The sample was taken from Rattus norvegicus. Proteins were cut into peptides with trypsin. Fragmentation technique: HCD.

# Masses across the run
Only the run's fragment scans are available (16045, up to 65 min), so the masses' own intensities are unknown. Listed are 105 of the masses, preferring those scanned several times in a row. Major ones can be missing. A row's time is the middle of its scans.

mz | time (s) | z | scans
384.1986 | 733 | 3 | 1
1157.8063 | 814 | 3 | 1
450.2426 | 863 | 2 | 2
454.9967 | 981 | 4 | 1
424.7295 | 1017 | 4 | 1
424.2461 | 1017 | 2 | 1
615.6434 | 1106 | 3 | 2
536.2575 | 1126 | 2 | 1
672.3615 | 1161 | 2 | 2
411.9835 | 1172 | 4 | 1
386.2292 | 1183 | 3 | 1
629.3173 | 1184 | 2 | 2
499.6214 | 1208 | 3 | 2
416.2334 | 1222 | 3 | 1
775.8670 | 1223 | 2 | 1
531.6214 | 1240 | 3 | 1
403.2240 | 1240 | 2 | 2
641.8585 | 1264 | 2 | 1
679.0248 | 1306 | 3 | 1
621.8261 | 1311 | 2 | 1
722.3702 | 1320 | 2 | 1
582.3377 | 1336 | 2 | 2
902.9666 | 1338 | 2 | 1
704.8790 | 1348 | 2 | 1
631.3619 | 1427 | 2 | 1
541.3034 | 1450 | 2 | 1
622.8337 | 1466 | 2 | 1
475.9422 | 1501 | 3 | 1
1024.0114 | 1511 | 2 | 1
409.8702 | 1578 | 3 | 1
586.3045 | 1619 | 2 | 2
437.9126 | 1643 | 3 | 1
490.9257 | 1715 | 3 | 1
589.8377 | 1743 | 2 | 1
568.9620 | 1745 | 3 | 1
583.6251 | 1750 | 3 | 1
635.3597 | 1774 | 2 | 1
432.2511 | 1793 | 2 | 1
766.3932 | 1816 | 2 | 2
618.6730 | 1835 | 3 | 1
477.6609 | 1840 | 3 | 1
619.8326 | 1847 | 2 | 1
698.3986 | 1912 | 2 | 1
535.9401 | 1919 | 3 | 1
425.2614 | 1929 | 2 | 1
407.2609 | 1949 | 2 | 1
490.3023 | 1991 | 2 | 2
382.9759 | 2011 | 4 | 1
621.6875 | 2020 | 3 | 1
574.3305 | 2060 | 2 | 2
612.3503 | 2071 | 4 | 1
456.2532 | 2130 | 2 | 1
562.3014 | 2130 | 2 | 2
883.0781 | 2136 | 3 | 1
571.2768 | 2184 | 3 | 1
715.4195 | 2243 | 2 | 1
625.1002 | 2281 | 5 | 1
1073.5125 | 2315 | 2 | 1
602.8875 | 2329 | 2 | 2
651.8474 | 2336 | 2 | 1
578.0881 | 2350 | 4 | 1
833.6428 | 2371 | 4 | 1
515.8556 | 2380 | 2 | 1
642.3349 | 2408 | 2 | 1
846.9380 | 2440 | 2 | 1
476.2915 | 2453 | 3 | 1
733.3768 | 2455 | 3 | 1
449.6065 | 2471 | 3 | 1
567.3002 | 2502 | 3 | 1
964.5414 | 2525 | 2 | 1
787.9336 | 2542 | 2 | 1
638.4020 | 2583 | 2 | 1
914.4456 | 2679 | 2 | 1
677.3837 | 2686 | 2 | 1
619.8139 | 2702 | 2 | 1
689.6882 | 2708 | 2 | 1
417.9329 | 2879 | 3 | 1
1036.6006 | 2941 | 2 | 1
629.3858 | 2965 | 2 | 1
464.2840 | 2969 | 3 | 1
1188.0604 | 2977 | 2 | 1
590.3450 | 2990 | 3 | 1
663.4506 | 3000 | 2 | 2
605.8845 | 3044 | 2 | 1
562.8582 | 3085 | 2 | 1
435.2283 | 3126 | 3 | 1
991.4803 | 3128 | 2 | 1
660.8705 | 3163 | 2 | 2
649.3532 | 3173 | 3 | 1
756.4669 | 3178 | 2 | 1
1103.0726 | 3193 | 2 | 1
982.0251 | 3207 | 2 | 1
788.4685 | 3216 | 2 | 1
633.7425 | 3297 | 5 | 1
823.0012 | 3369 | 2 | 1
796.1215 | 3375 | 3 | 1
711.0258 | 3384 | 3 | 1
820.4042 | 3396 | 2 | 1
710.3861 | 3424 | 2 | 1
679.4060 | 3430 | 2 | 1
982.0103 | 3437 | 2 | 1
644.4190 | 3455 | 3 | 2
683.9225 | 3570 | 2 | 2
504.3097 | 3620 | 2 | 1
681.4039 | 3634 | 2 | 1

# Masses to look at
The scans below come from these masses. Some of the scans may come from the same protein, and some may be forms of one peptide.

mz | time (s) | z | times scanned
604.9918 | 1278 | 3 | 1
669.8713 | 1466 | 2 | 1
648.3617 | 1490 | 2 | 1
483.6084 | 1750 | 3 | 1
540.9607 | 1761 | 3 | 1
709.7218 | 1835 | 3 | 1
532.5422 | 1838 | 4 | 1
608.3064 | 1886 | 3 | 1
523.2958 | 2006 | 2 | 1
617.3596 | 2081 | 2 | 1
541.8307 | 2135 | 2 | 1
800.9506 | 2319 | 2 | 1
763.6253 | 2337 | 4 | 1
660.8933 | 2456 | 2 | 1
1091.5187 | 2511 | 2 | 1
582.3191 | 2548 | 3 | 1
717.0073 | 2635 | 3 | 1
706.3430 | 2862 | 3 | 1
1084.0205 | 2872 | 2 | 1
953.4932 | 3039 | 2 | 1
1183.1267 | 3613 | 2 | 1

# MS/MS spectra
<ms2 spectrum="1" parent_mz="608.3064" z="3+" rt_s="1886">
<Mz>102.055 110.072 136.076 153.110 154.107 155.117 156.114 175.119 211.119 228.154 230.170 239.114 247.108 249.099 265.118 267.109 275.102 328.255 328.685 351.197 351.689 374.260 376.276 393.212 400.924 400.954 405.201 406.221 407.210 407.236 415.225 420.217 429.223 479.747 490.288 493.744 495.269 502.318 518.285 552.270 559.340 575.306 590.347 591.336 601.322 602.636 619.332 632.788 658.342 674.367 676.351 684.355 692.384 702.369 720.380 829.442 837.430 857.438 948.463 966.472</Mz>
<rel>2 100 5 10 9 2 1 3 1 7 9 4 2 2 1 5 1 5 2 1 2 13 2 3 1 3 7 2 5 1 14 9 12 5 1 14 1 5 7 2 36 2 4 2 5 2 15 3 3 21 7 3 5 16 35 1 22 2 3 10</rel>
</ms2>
Best hit: no peptide assigned

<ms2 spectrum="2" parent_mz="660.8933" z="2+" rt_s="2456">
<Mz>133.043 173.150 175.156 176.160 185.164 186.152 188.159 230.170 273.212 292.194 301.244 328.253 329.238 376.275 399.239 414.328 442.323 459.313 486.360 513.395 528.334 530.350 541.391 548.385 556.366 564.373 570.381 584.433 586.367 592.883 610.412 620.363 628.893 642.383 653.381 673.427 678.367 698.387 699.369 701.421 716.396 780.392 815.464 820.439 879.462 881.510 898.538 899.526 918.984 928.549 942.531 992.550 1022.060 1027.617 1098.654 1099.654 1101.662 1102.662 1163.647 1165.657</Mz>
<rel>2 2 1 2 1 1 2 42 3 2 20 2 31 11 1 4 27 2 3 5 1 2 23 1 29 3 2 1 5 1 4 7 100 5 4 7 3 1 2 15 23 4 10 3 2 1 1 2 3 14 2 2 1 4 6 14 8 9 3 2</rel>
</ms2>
Best hit: (+229.16)-VLVC(+57.02)PM(+15.99)K(+229.16) - 99%
Fragment annotation: 628.893 -> p-CH4SO++, 230.170 -> tag ion, 329.238 -> b1, 556.366 -> y3-CH4SO, 442.323 -> b2, 541.391 -> b3, 716.396 -> y4-CH4SO, 301.244 -> a1, 701.421 -> b4, 928.549 -> y6-CH4SO, 376.275 -> y1, 815.464 -> y5-CH4SO, 620.363 -> y3, 673.427 -> a4, 513.395 -> a3, 780.392 -> y4, 414.328 -> a2, 459.313 -> y2-CH4SO, 879.462 -> y5, 133.043 -> C(cam) immonium, 992.550 -> y6, 881.510 -> b6-CH4SO

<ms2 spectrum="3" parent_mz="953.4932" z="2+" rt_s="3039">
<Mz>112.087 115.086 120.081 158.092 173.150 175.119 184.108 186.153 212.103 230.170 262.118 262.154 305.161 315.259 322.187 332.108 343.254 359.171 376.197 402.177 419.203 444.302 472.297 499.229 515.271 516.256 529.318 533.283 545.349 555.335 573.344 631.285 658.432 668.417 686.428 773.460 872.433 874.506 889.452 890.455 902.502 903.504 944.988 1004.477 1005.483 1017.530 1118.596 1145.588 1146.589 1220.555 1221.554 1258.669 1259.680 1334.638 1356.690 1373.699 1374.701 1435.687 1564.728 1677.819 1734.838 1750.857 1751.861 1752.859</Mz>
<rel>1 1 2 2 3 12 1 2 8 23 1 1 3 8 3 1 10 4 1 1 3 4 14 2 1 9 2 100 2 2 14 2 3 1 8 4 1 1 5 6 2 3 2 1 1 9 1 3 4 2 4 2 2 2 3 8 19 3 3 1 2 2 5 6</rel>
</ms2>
Best hit: (+229.16)-LETISEDQLDPNFR - 99%
Fragment annotation: 533.283 -> y4, 230.170 -> tag ion, 472.297 -> b2, 573.344 -> b3, 175.119 -> y1, 343.254 -> b1, 1017.530 -> b7, 516.256 -> y4-NH3, 686.428 -> b4, 315.259 -> a1, 1373.699 -> b10, 212.103 -> int(PN), 889.452 -> y7, 773.460 -> b5, 359.171 -> int(PNF), 1146.589 -> b8 iso1, 444.302 -> a2, 305.161 -> y2-NH3, 419.203 -> y3-NH3, 1145.588 -> b8, 658.432 -> a4, 322.187 -> y2, 158.092 -> y1-NH3, 545.349 -> a3, 902.502 -> b6, 1259.680 -> b9 iso1, 1220.555 -> y10, 120.081 -> F immonium, 1258.669 -> b9, 555.335 -> b3-H2O, 631.285 -> y5-NH3, 112.087 -> R-NH3 immonium, 1005.483 -> y8 iso1, 872.433 -> y7-NH3, 184.108 -> int(PN-CO), 668.417 -> b4-H2O, 332.108 -> int(SED), 874.506 -> a6, 262.118 -> int(NF), 515.271 -> y4-H2O, 1004.477 -> y8

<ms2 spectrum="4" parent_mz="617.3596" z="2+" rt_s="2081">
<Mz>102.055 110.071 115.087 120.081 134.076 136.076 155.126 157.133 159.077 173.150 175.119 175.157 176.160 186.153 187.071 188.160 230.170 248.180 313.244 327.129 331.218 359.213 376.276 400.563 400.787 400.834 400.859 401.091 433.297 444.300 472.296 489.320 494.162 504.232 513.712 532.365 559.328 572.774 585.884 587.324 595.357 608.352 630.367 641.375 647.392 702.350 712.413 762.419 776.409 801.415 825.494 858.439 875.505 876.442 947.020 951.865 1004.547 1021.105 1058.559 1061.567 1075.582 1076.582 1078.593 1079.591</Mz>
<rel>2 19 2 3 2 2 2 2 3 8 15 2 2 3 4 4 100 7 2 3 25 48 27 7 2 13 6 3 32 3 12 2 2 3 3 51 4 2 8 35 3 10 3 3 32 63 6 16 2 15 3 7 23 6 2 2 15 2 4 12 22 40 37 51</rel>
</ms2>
Best hit: (+229.16)-ELDDVGK(+229.16) - 99%
Fragment annotation: 230.170 -> tag ion, 702.350 -> b4, 532.365 -> y3, 359.213 -> b1, 587.324 -> b3, 647.392 -> y4, 433.297 -> y2, 376.276 -> y1, 331.218 -> a1, 875.505 -> y6, 762.419 -> y5, 801.415 -> b5, 472.296 -> b2, 608.352 -> p-H2O++, 858.439 -> b6, 559.328 -> a3, 630.367 -> y4-NH3, 444.300 -> a2, 102.055 -> E immonium

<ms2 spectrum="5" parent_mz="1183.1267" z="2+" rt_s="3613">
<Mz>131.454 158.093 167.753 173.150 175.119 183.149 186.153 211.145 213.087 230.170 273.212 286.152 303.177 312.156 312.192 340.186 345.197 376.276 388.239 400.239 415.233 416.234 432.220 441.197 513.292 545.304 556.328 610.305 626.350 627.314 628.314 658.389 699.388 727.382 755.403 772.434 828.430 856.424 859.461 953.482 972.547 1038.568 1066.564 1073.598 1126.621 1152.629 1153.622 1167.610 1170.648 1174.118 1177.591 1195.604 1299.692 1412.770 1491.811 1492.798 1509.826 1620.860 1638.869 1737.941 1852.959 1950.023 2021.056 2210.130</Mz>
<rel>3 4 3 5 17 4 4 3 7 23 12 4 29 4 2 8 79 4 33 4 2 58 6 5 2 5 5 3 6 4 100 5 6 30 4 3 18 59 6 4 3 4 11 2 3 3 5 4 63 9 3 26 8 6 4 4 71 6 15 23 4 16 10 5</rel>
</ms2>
Best hit: (+229.16)-DAPDVEPLEPTLSNIIEQR - 99%
Fragment annotation: 628.314 -> b4, 345.197 -> b1, 1509.826 -> y13, 1170.648 -> y10, 856.424 -> b6, 416.234 -> b2, 388.239 -> a2, 727.382 -> b5, 303.177 -> y2, 1195.604 -> b9, 1737.941 -> y15, 230.170 -> tag ion, 828.430 -> a6, 175.119 -> y1, 1950.023 -> y17, 1638.869 -> y14, 1066.564 -> b8, 2021.056 -> y18, 1174.118 -> p-H2O++, 1299.692 -> y11, 340.186 -> int(EPL), 213.087 -> int(PD), 1620.860 -> y14-H2O, 432.220 -> y3, 859.461 -> y7, 1412.770 -> y12, 699.388 -> a5, 626.350 -> int(PTLSNI), 545.304 -> y4, 441.197 -> int(PDVE), 1153.622 -> y10-NH3, 658.389 -> y5, 1038.568 -> a8, 286.152 -> y2-NH3, 1492.798 -> y13-NH3, 1491.811 -> y13-H2O, 312.156 -> int(PDV), 183.149 -> int(PL-CO), 1852.959 -> y16, 1167.610 -> a9, 158.093 -> y1-NH3, 953.482 -> b7, 972.547 -> y8, 211.145 -> int(PL), 1152.629 -> y10-H2O, 1177.591 -> b9-H2O, 772.434 -> y6, 610.305 -> b4-H2O, 1073.598 -> y9, 312.192 -> int(PTL), 513.292 -> b3

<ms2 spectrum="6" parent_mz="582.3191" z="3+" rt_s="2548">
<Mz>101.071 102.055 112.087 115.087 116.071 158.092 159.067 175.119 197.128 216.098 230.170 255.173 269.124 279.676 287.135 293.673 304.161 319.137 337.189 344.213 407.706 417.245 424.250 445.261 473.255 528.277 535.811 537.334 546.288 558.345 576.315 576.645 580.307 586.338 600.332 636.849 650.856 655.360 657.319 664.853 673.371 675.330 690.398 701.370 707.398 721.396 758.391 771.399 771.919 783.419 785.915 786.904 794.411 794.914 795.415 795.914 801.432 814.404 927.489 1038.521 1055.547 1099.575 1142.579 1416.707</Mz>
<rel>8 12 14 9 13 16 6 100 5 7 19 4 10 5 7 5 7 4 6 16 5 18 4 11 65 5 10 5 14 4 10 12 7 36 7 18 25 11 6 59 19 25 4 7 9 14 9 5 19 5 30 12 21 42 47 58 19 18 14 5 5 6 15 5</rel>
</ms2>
Best hit: (+229.16)-NEISQLREEIER - 99%
Fragment annotation: 175.119 -> y1, 473.255 -> b2, 664.853 -> b9++, 586.338 -> b3, 785.915 -> b11++, 675.330 -> y5, 673.371 -> b4, 230.170 -> tag ion, 801.432 -> b5, 417.245 -> y3, 636.849 -> y10++, 814.404 -> y6-NH3, 158.092 -> y1-NH3, 344.213 -> b1, 1142.579 -> y9-NH3, 721.396 -> b10++, 112.087 -> R-NH3 immonium, 546.288 -> y4, 927.489 -> y7-NH3, 102.055 -> E immonium, 576.645 -> p-NH3+++, 445.261 -> a2, 655.360 -> b4-H2O, 535.811 -> b7++, 576.315 -> p-H2O+++, 101.071 -> Q immonium, 580.307 -> y9++, 304.161 -> y2, 600.332 -> b8++, 216.098 -> int(SQ), 287.135 -> y2-NH3, 701.370 -> y11++, 657.319 -> y5-H2O, 528.277 -> y4-H2O, 1055.547 -> y8-NH3, 783.419 -> b5-H2O, 407.706 -> y6-NH3++, 558.345 -> a3

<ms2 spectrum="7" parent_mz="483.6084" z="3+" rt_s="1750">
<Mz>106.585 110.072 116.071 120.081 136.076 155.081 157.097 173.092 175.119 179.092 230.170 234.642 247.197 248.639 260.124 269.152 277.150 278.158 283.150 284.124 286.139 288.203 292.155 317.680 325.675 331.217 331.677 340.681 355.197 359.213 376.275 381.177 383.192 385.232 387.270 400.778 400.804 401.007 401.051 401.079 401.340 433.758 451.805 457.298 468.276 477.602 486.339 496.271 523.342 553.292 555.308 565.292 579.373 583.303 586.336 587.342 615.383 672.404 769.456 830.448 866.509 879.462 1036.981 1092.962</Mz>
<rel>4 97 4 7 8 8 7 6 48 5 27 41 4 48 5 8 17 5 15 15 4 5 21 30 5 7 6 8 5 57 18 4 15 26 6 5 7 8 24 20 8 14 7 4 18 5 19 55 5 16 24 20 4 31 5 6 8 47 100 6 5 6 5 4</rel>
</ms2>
Best hit: (+229.16)-EHSPPGEVVLR - 99%
Fragment annotation: 769.456 -> y7, 110.072 -> H immonium, 359.213 -> b1, 496.271 -> b2, 248.639 -> b2++, 175.119 -> y1, 672.404 -> y6, 583.303 -> b3, 230.170 -> tag ion, 385.232 -> y7++, 555.308 -> a3, 292.155 -> b3++, 565.292 -> b3-H2O, 486.339 -> y4, 468.276 -> a2, 383.192 -> int(PGEV), 283.150 -> b3-H2O++, 284.124 -> int(PGE), 433.758 -> y8++, 155.081 -> int(PG), 340.681 -> b4++, 615.383 -> y5, 331.217 -> a1, 331.677 -> b4-H2O++, 387.270 -> y3, 288.203 -> y2, 477.602 -> p-H2O+++, 866.509 -> y8, 381.177 -> int(PPGE), 286.139 -> int(GEV)

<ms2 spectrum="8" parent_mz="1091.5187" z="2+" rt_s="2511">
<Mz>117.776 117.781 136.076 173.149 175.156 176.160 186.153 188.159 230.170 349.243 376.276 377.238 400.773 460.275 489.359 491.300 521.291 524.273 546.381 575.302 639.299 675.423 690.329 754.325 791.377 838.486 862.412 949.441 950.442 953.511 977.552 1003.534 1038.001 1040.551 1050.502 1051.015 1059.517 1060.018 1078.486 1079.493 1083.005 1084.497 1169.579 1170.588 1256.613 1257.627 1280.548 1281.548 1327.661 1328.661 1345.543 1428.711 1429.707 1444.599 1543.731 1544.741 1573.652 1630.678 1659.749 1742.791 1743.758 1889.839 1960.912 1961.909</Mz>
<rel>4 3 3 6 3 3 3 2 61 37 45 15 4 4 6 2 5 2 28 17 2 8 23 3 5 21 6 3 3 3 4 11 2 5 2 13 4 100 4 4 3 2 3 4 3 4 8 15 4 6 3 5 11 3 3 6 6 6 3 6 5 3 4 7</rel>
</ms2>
Best hit: (+229.16)-FM(+15.99)DDTASESDYEGIK(+229.16) - 99%
Fragment annotation: 230.170 -> tag ion, 376.276 -> y1, 349.243 -> a1, 546.381 -> y3, 690.329 -> b4-CH4SO, 838.486 -> y5, 575.302 -> b3-CH4SO, 377.238 -> b1, 1280.548 -> b10-CH4SO, 675.423 -> y4, 489.359 -> y2, 1328.661 -> y10 iso1, 862.412 -> b6-CH4SO, 791.377 -> b5-CH4SO, 1428.711 -> y11, 1040.551 -> y7, 460.275 -> b2-CH4SO, 1327.661 -> y10, 1059.517 -> p-CH4SO++, 1257.627 -> y9 iso1, 1079.493 -> b8-CH4SO iso1, 1078.486 -> b8-CH4SO, 1170.588 -> y8 iso1, 136.076 -> Y immonium, 754.325 -> b4, 1256.613 -> y9, 953.511 -> y6, 1169.579 -> y8, 1083.005 -> p-NH3++, 949.441 -> b7-CH4SO, 1543.731 -> y12, 524.273 -> b2, 639.299 -> b3

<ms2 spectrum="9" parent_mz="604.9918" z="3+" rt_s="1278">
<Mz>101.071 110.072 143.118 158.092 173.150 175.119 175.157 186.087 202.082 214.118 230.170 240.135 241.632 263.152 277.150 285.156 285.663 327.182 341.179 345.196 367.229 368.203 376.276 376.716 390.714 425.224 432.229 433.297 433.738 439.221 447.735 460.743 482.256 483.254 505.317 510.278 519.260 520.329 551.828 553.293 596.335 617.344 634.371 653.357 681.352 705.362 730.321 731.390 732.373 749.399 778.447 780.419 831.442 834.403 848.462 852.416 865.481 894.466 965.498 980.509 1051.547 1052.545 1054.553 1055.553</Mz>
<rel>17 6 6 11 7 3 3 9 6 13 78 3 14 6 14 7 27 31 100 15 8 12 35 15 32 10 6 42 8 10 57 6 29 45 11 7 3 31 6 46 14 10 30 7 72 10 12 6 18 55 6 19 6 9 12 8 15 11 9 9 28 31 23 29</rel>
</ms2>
Best hit: (+229.16)-HDAQVNAVDNSGK(+229.16) - 99%
Fragment annotation: 341.179 -> b4++, 230.170 -> tag ion, 681.352 -> b4, 447.735 -> b6++, 749.399 -> y5, 553.293 -> b3, 483.254 -> b7++, 433.297 -> y2, 376.276 -> y1, 390.714 -> b5++, 520.329 -> y3, 634.371 -> y4, 482.256 -> b2, 780.419 -> b5, 732.373 -> y5-NH3, 101.071 -> Q immonium, 277.150 -> b3++, 241.632 -> b2++, 214.118 -> int(VN), 848.462 -> y6, 158.092 -> int(NA-CO), 894.466 -> b6, 617.344 -> y4-NH3, 439.221 -> b6-NH3++, 965.498 -> b7, 186.087 -> int(NA), 367.229 -> b1, 653.357 -> a4, 285.156 -> int(VNA), 831.442 -> y6-NH3, 202.082 -> int(NS), 110.072 -> H immonium, 731.390 -> y5-H2O
Likely also present: (+229.16)-DSSSVEK(+229.16), 2+, precursor 605.34. Ions: 432.229 -> b2, 505.317 -> y2, 519.260 -> b3, 705.362 -> b5, 778.447 -> y5, 834.403 -> b6, 865.481 -> y6

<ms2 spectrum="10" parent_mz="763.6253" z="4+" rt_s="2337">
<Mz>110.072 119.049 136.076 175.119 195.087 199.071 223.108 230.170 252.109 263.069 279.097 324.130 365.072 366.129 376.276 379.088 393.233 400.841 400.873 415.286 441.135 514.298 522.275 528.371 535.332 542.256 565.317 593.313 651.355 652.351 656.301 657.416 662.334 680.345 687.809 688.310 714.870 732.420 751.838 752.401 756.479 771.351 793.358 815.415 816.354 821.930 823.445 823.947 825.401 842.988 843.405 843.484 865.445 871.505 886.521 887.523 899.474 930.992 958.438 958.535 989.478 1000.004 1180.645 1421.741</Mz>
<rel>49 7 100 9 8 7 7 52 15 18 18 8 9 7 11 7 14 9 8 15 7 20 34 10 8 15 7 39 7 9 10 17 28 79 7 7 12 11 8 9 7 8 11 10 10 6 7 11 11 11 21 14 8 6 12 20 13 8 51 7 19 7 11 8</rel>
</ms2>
Best hit: (+229.16)-YEASYDM(+15.99)SDVGK(+229.16)LEPVHNHGELS - 99%
Fragment annotation: 136.076 -> Y immonium, 680.345 -> b4, 230.170 -> tag ion, 958.438 -> b6, 110.072 -> H immonium, 593.313 -> b3, 522.275 -> b2, 662.334 -> b4-H2O, 843.405 -> b5, 989.478 -> y9, 279.097 -> int(YD), 263.069 -> int(DM(+15.99)), 657.416 -> int(GK(+229.16)LE), 542.256 -> y5, 415.286 -> int(GK(+229.16)), 252.109 -> int(HN), 393.233 -> b1, 793.358 -> y7, 825.401 -> b5-H2O, 823.947 -> y13++ iso1, 815.415 -> a5, 656.301 -> y6, 528.371 -> int(GK(+229.16)L), 652.351 -> a4, 195.087 -> int(HG), 324.130 -> int(HGE), 366.129 -> int(SYD), 823.445 -> y13++, 565.317 -> a3

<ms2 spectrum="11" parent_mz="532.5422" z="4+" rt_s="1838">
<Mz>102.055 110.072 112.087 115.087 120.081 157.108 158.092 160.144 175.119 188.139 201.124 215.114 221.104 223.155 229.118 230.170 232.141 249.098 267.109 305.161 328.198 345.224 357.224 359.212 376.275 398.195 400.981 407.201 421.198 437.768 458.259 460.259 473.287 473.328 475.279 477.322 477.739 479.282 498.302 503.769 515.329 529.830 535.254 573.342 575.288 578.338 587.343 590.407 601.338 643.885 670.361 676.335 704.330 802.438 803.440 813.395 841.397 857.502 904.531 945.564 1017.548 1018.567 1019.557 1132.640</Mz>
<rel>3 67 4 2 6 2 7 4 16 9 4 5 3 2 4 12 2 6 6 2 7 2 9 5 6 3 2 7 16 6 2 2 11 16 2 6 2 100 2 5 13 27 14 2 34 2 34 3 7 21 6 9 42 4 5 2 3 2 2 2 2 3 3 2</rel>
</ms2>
Best hit: (+229.16)-ETDEHLDLAGTSRPK(+229.16) - 99%
Fragment annotation: 110.072 -> H immonium, 704.330 -> b4, 587.343 -> y9++, 575.288 -> b3, 529.830 -> y8++, 643.885 -> y10++, 473.328 -> y2, 421.198 -> b5++, 535.254 -> b7++, 230.170 -> tag ion, 473.287 -> y7++, 676.335 -> a4, 249.098 -> int(EH-H2O), 376.275 -> y1, 437.768 -> y6++, 267.109 -> int(EH), 359.212 -> b1, 201.124 -> int(LD-CO), 229.118 -> int(LD), 112.087 -> R-NH3 immonium, 841.397 -> b5, 102.055 -> E immonium, 857.502 -> y6-NH3, 460.259 -> b2, 945.564 -> y7, 578.338 -> y9-H2O++, 475.279 -> y11+++, 813.395 -> a5, 477.739 -> b6++

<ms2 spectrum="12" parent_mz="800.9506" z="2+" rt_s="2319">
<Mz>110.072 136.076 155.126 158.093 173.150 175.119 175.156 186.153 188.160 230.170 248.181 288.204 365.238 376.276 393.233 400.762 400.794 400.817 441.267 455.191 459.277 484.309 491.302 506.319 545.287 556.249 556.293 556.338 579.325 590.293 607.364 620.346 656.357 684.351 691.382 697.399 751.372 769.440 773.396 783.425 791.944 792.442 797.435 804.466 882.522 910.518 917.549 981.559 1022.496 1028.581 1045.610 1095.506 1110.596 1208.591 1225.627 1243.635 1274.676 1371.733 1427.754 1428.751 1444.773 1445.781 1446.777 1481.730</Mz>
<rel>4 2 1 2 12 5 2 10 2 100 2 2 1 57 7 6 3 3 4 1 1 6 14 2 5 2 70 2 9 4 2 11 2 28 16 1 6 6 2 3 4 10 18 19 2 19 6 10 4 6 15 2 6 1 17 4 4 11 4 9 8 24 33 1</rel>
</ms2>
Best hit: (+229.16)-PNDQILAEDK(+229.16) - 90%; (+229.16)-TTTSAIIVHC(+57.02)LR - 5%
Fragment annotation for the leading candidate: 230.170 -> tag ion, 556.293 -> b3, 376.276 -> y1, 684.351 -> b4, 804.466 -> y5, 910.518 -> b6, 797.435 -> b5, 1225.627 -> b9, 691.382 -> y4, 1045.610 -> y7, 491.302 -> y2, 620.346 -> y3, 981.559 -> b7, 792.442 -> p-NH3++, 917.549 -> y6, 1110.596 -> b8, 769.440 -> a5, 1028.581 -> y7-NH3, 791.944 -> p-H2O++, 441.267 -> b2, 1274.676 -> y9, 882.522 -> a6, 656.357 -> a4, 459.277 -> y6++, 1208.591 -> b9-NH3

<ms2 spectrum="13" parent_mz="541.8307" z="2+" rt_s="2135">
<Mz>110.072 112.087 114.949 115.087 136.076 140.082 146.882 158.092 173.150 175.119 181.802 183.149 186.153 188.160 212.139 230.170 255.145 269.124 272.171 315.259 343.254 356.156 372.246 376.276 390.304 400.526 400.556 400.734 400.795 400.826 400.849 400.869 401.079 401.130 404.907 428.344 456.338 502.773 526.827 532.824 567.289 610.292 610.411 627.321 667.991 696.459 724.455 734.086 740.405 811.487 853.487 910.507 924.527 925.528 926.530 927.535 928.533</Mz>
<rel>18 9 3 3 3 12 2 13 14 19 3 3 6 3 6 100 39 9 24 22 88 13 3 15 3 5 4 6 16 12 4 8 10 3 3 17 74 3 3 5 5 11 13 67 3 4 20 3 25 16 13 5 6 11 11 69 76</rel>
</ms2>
Best hit: (+229.16)-LIPGNSPR - 85%; none of these - 15%
Fragment annotation: 230.170 -> tag ion, 343.254 -> b1, 456.338 -> b2, 627.321 -> y6, 255.145 -> y2-NH3, 740.405 -> y7, 272.171 -> y2, 315.259 -> a1, 724.455 -> b5, 175.119 -> y1, 428.344 -> a2, 811.487 -> b6, 610.411 -> b4, 356.156 -> int(PGNS), 158.092 -> y1-NH3, 610.292 -> y6-NH3, 112.087 -> R-NH3 immonium, 269.124 -> int(PGN), 532.824 -> p-H2O++, 696.459 -> a5

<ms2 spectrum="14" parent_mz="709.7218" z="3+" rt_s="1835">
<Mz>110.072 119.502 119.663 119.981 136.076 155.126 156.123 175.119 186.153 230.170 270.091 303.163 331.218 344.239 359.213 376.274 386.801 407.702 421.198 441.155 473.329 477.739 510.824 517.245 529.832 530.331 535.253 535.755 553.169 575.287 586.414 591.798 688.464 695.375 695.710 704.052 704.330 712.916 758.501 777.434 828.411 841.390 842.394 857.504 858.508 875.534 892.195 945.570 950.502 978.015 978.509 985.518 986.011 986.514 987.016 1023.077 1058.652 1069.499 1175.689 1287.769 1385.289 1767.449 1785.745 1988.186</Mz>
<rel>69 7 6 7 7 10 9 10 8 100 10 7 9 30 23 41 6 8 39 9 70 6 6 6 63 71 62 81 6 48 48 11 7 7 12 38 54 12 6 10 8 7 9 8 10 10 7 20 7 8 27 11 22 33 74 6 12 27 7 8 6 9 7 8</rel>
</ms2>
Same neutral mass as scan 11, at another charge and at about the same time. The peaks in common include that scan's b5, b5++, b6++, b7++, y1, y2, y7 and y8++.
Best hit: (+229.16)-ETDEHLDLAGTSRPK(+229.16) - 99%
Fragment annotation: 230.170 -> tag ion, 535.755 -> b7++ iso1, 530.331 -> y8++ iso1, 473.329 -> y2, 110.072 -> H immonium, 529.832 -> y8++, 535.253 -> b7++, 704.330 -> b4, 575.287 -> b3, 376.274 -> y1, 421.198 -> b5++, 1069.499 -> b7, 359.213 -> b1, 945.570 -> y7, 1058.652 -> y8, 591.798 -> b8++, 331.218 -> a1, 857.504 -> y6-NH3, 841.390 -> b5, 477.739 -> b6++

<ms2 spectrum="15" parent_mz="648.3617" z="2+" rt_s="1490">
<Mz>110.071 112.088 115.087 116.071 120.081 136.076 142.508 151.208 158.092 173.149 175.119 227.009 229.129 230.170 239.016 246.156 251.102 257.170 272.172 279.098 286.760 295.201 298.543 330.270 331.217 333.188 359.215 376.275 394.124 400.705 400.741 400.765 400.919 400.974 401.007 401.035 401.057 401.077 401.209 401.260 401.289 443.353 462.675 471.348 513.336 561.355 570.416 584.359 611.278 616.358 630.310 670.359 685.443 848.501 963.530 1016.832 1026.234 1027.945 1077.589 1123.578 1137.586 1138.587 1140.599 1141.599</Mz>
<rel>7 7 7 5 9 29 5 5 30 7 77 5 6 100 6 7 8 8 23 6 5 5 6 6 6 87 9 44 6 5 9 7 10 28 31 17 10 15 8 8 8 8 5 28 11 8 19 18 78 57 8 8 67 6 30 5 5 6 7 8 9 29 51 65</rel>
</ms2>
Best hit: K(+229.16)LVDYDSAR - 75%; (+229.16)-KLVDYDSAR - 15%
Fragment annotation for the leading candidate: 230.170 -> tag ion, 333.188 -> y3, 611.278 -> y5, 175.119 -> y1, 685.443 -> b4, 963.530 -> b6, 158.092 -> y1-NH3, 136.076 -> Y immonium, 471.348 -> b2, 570.416 -> b3, 443.353 -> a2, 246.156 -> y2, 112.088 -> R-NH3 immonium, 394.124 -> int(DYD), 229.129 -> y2-NH3, 848.501 -> b5, 330.270 -> a1

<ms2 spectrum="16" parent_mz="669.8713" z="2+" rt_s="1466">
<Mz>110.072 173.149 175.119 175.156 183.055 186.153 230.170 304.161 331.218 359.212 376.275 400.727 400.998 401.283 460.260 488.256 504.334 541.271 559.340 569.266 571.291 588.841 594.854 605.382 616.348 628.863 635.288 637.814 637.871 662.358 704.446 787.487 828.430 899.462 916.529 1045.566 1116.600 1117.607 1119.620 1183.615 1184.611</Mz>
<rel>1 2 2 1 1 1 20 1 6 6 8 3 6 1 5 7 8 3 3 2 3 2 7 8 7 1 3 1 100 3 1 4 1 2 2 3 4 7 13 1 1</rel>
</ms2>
Best hit: (+229.16)-EEM(+15.99)VTGAK(+229.16) - 99%
Fragment annotation: 637.871 -> p-CH4SO++, 230.170 -> tag ion, 605.382 -> y4, 504.334 -> y3, 376.275 -> y1, 488.256 -> b2, 331.218 -> a1, 359.212 -> b1, 460.260 -> a2, 787.487 -> y6-CH4SO, 571.291 -> b3-CH4SO, 635.288 -> b3, 899.462 -> b7-CH4SO, 916.529 -> y7-CH4SO, 704.446 -> y5, 828.430 -> b6-CH4SO

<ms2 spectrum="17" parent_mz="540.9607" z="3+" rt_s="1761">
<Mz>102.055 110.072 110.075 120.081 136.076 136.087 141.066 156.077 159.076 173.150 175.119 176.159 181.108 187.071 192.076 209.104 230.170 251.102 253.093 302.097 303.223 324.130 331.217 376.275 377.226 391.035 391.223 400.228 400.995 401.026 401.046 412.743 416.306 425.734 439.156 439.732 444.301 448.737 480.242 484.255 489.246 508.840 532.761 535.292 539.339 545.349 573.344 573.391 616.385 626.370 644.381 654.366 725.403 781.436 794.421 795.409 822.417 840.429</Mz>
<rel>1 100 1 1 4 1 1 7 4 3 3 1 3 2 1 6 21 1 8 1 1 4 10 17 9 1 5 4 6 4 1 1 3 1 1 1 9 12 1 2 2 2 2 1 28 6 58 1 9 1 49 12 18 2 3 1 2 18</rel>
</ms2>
Best hit: (+229.16)-TIEAHN(+0.98)ADYK(+229.16) - 99%
Fragment annotation: 110.072 -> H immonium, 573.344 -> b3, 644.381 -> b4, 539.339 -> y2, 230.170 -> tag ion, 725.403 -> y4, 840.429 -> y5, 376.275 -> y1, 448.737 -> b6++, 654.366 -> y3, 331.217 -> b1, 444.301 -> b2, 616.385 -> a4, 253.093 -> int(HN(+0.98)), 209.104 -> int(AH), 545.349 -> a3, 391.223 -> b5++, 324.130 -> int(AHN(+0.98)), 136.076 -> Y immonium, 159.076 -> int(N(+0.98)A-CO), 181.108 -> int(AH-CO), 416.306 -> a2, 187.071 -> int(N(+0.98)A), 781.436 -> b5, 484.255 -> b7++, 822.417 -> y5-H2O, 532.761 -> b8-H2O++, 489.246 -> y6++, 102.055 -> E immonium, 480.242 -> y6-H2O++, 439.156 -> int(HN(+0.98)AD), 302.097 -> int(N(+0.98)AD), 626.370 -> b4-H2O, 439.732 -> b6-H2O++, 303.223 -> a1

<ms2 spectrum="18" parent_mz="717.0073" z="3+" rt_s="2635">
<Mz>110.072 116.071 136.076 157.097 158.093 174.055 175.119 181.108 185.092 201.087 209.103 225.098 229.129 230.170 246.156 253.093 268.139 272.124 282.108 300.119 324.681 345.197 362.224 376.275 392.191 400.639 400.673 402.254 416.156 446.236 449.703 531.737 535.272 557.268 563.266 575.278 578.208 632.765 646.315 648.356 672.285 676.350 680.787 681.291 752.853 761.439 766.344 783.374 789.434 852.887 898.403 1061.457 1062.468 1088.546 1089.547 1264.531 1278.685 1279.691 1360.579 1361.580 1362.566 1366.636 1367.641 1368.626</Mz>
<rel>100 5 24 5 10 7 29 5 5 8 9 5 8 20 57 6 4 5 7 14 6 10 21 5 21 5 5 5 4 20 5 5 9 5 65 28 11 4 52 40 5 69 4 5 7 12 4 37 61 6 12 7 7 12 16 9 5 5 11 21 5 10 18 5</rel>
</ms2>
Best hit: (+229.16)-DW(+31.99)ILPSDYDHAEAEAR - 90%
Fragment annotation: 110.072 -> H immonium, 676.350 -> b3, 563.266 -> b2, 789.434 -> b4, 246.156 -> y2, 646.315 -> y6, 648.356 -> a3, 783.374 -> y7, 175.119 -> y1, 575.278 -> y5, 136.076 -> Y immonium, 392.191 -> y7++, 446.236 -> y4, 230.170 -> tag ion, 1089.547 -> b7 iso1, 300.119 -> int(PSD), 761.439 -> a4, 1088.546 -> b7, 898.403 -> y8, 578.208 -> int(PSDYD), 1360.579 -> y12, 1366.636 -> b9, 345.197 -> b1, 158.093 -> y1-NH3, 209.103 -> int(HA), 535.272 -> a2, 229.129 -> y2-NH3, 201.087 -> int(AE), 1062.468 -> y9 iso1, 282.108 -> int(PSD-H2O), 1061.457 -> y9, 253.093 -> int(DH), 225.098 -> int(DH-CO), 181.108 -> int(HA-CO), 449.703 -> y8++, 672.285 -> y12-NH3++, 157.097 -> int(PS-CO), 185.092 -> int(PS), 681.291 -> y12++ iso1, 557.268 -> y5-H2O, 272.124 -> int(AEA), 766.344 -> y7-NH3, 416.156 -> int(YDH), 680.787 -> y12++

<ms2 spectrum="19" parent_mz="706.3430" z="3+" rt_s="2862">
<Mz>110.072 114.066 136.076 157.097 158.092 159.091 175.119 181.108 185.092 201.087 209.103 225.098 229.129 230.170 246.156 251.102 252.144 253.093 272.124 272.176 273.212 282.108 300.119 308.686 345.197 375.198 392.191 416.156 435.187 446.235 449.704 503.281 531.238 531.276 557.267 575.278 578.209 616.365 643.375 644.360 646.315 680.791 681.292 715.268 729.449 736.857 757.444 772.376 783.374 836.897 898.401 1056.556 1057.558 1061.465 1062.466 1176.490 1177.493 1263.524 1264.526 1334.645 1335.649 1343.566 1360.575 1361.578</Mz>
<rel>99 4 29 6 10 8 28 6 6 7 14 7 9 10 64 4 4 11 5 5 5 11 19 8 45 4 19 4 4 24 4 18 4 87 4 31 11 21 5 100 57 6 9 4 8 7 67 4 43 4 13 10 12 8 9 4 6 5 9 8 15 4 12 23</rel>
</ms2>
Against scan 18, the neutral mass is about 31.99 Da lighter. Recurring here: scan 18's y6, y7, y7++, y8, y8++, y9, y12 and y12++. Shifted by that mass: that scan's b2 to 531.276, b3 to 644.360, b4 to 757.444, b7 to 1056.556, b9 to 1334.645.
Best hit: (+229.16)-DWILPSDYDHAEAEAR - 99%
Fragment annotation: 644.360 -> b3, 110.072 -> H immonium, 531.276 -> b2, 757.444 -> b4, 246.156 -> y2, 646.315 -> y6, 345.197 -> b1, 783.374 -> y7, 575.278 -> y5, 136.076 -> Y immonium, 175.119 -> y1, 446.235 -> y4, 616.365 -> a3, 392.191 -> y7++, 300.119 -> int(PSD), 503.281 -> a2, 209.103 -> int(HA), 898.401 -> y8, 1360.575 -> y12, 1057.558 -> b7 iso1, 578.209 -> int(PSDYD), 282.108 -> int(PSD-H2O), 253.093 -> int(DH), 158.092 -> y1-NH3, 1056.556 -> b7, 230.170 -> tag ion, 1062.466 -> y9 iso1, 681.292 -> y12++ iso1, 229.129 -> y2-NH3, 1334.645 -> b9, 1061.465 -> y9, 159.091 -> W immonium, 729.449 -> a4, 201.087 -> int(AE), 225.098 -> int(DH-CO), 185.092 -> int(PS), 157.097 -> int(PS-CO), 1177.493 -> y10 iso1, 181.108 -> int(HA-CO), 680.791 -> y12++, 1263.524 -> y11, 272.124 -> int(AEA), 557.267 -> y5-H2O, 449.704 -> y8++, 416.156 -> int(YDH), 1176.490 -> y10, 375.198 -> y3, 531.238 -> y9++, 715.268 -> int(PSDYDH)

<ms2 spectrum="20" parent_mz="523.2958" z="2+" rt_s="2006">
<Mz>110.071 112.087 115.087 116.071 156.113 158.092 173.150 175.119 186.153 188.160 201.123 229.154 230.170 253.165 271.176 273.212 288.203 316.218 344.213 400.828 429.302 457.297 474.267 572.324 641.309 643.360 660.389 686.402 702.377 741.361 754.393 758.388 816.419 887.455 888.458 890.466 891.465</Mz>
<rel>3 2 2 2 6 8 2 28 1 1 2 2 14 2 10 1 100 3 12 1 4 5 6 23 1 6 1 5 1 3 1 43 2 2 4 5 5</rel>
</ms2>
Best hit: (+229.16)-NLDADLR - 99%
Fragment annotation: 288.203 -> y2, 758.388 -> b5, 175.119 -> y1, 572.324 -> b3, 230.170 -> tag ion, 344.213 -> b1, 271.176 -> y2-NH3, 158.092 -> y1-NH3, 643.360 -> b4, 474.267 -> y4, 457.297 -> b2, 429.302 -> a2, 316.218 -> a1, 741.361 -> b5-NH3, 112.087 -> R-NH3 immonium, 702.377 -> y6

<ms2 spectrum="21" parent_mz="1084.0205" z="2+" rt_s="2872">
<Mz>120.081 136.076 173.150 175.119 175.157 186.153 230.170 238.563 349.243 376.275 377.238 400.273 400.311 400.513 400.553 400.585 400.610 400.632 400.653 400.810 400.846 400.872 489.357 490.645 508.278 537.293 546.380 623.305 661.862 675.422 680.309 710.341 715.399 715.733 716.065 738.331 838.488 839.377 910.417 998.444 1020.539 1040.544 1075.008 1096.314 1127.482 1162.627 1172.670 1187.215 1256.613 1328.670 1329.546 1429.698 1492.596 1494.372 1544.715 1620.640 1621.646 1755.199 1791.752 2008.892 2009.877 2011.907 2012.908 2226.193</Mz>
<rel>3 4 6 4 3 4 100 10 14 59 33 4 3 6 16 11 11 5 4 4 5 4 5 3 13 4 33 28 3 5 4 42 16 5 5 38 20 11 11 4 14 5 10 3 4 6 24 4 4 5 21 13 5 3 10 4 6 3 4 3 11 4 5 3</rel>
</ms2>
Best hit: (+229.16)-FMDDTASESDYEGIK(+229.16) via the M+1 peak - 99%
Fragment annotation: 230.170 -> tag ion, 376.275 -> y1, 710.341 -> a4, 738.331 -> b4, 377.238 -> b1, 546.380 -> y3, 623.305 -> b3, 838.488 -> y5, 349.243 -> a1, 508.278 -> b2, 839.377 -> b5, 910.417 -> b6, 1075.008 -> p-NH3++, 1040.544 -> y7, 489.357 -> y2, 675.422 -> y4, 136.076 -> Y immonium, 1256.613 -> y9, 120.081 -> F immonium

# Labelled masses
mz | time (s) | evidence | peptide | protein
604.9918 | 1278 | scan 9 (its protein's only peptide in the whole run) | (+229.16)-HDAQVNAVDNSGK(+229.16) | Uncharacterized protein RGD1561893_predicted (A6IP01) (rests on one peptide)
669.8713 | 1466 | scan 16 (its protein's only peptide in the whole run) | (+229.16)-EEM(+15.99)VTGAK(+229.16) | Syvn1 (rests on one peptide)
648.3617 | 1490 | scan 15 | K(+229.16)LVDYDSAR (site uncertain) | Bin2 (or a close relative)
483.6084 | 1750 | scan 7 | (+229.16)-EHSPPGEVVLR | Bin2
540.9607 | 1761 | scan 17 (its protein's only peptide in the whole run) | (+229.16)-TIEAHN(+0.98)ADYK(+229.16) | Ctla2a (rests on one peptide)
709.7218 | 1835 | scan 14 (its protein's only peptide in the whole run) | (+229.16)-ETDEHLDLAGTSRPK(+229.16) | Ppfibp1 (rests on one peptide)
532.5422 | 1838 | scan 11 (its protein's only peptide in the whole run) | (+229.16)-ETDEHLDLAGTSRPK(+229.16) | Ppfibp1 (rests on one peptide)
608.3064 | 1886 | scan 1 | no label | -
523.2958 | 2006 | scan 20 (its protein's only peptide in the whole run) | (+229.16)-NLDADLR | Rbm15b (rests on one peptide)
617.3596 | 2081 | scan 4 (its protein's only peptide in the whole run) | (+229.16)-ELDDVGK(+229.16) | Cep135 (rests on one peptide)
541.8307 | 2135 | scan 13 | (+229.16)-LIPGNSPR | Abcg3
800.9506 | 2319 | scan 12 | (+229.16)-PNDQILAEDK(+229.16) | -
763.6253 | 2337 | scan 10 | (+229.16)-YEASYDM(+15.99)SDVGK(+229.16)LEPVHNHGELS | Pfkp
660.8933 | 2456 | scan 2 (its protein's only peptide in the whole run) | (+229.16)-VLVC(+57.02)PM(+15.99)K(+229.16) | Rbbp5 (rests on one peptide)
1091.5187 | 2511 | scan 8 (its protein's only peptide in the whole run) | (+229.16)-FM(+15.99)DDTASESDYEGIK(+229.16) | Phf11l (rests on one peptide)
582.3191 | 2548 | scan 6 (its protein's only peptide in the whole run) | (+229.16)-NEISQLREEIER | Gbp4 (rests on one peptide)
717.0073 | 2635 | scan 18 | (+229.16)-DW(+31.99)ILPSDYDHAEAEAR | Calu
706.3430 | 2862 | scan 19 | (+229.16)-DWILPSDYDHAEAEAR | Calu
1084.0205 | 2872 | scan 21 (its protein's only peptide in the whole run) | (+229.16)-FMDDTASESDYEGIK(+229.16) via the M+1 peak | Phf11l (rests on one peptide)
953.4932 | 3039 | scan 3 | (+229.16)-LETISEDQLDPNFR | Abcg3
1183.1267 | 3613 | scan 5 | (+229.16)-DAPDVEPLEPTLSNIIEQR | Get3

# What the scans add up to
- Scans 3 and 13: 2 peptides of Guanylate binding protein family member 6 (Abcg3, A0A8I6A0D0). These scans cover residues 204-211 and 247-260 of its 558 residues.
- Scans 7 and 15: 2 peptides of Bridging integrator 2 (Bin2, Q68FR2). These scans cover residues 145-153 and 396-406 of its 507 residues. 1 of the peptides could also come from a close relative.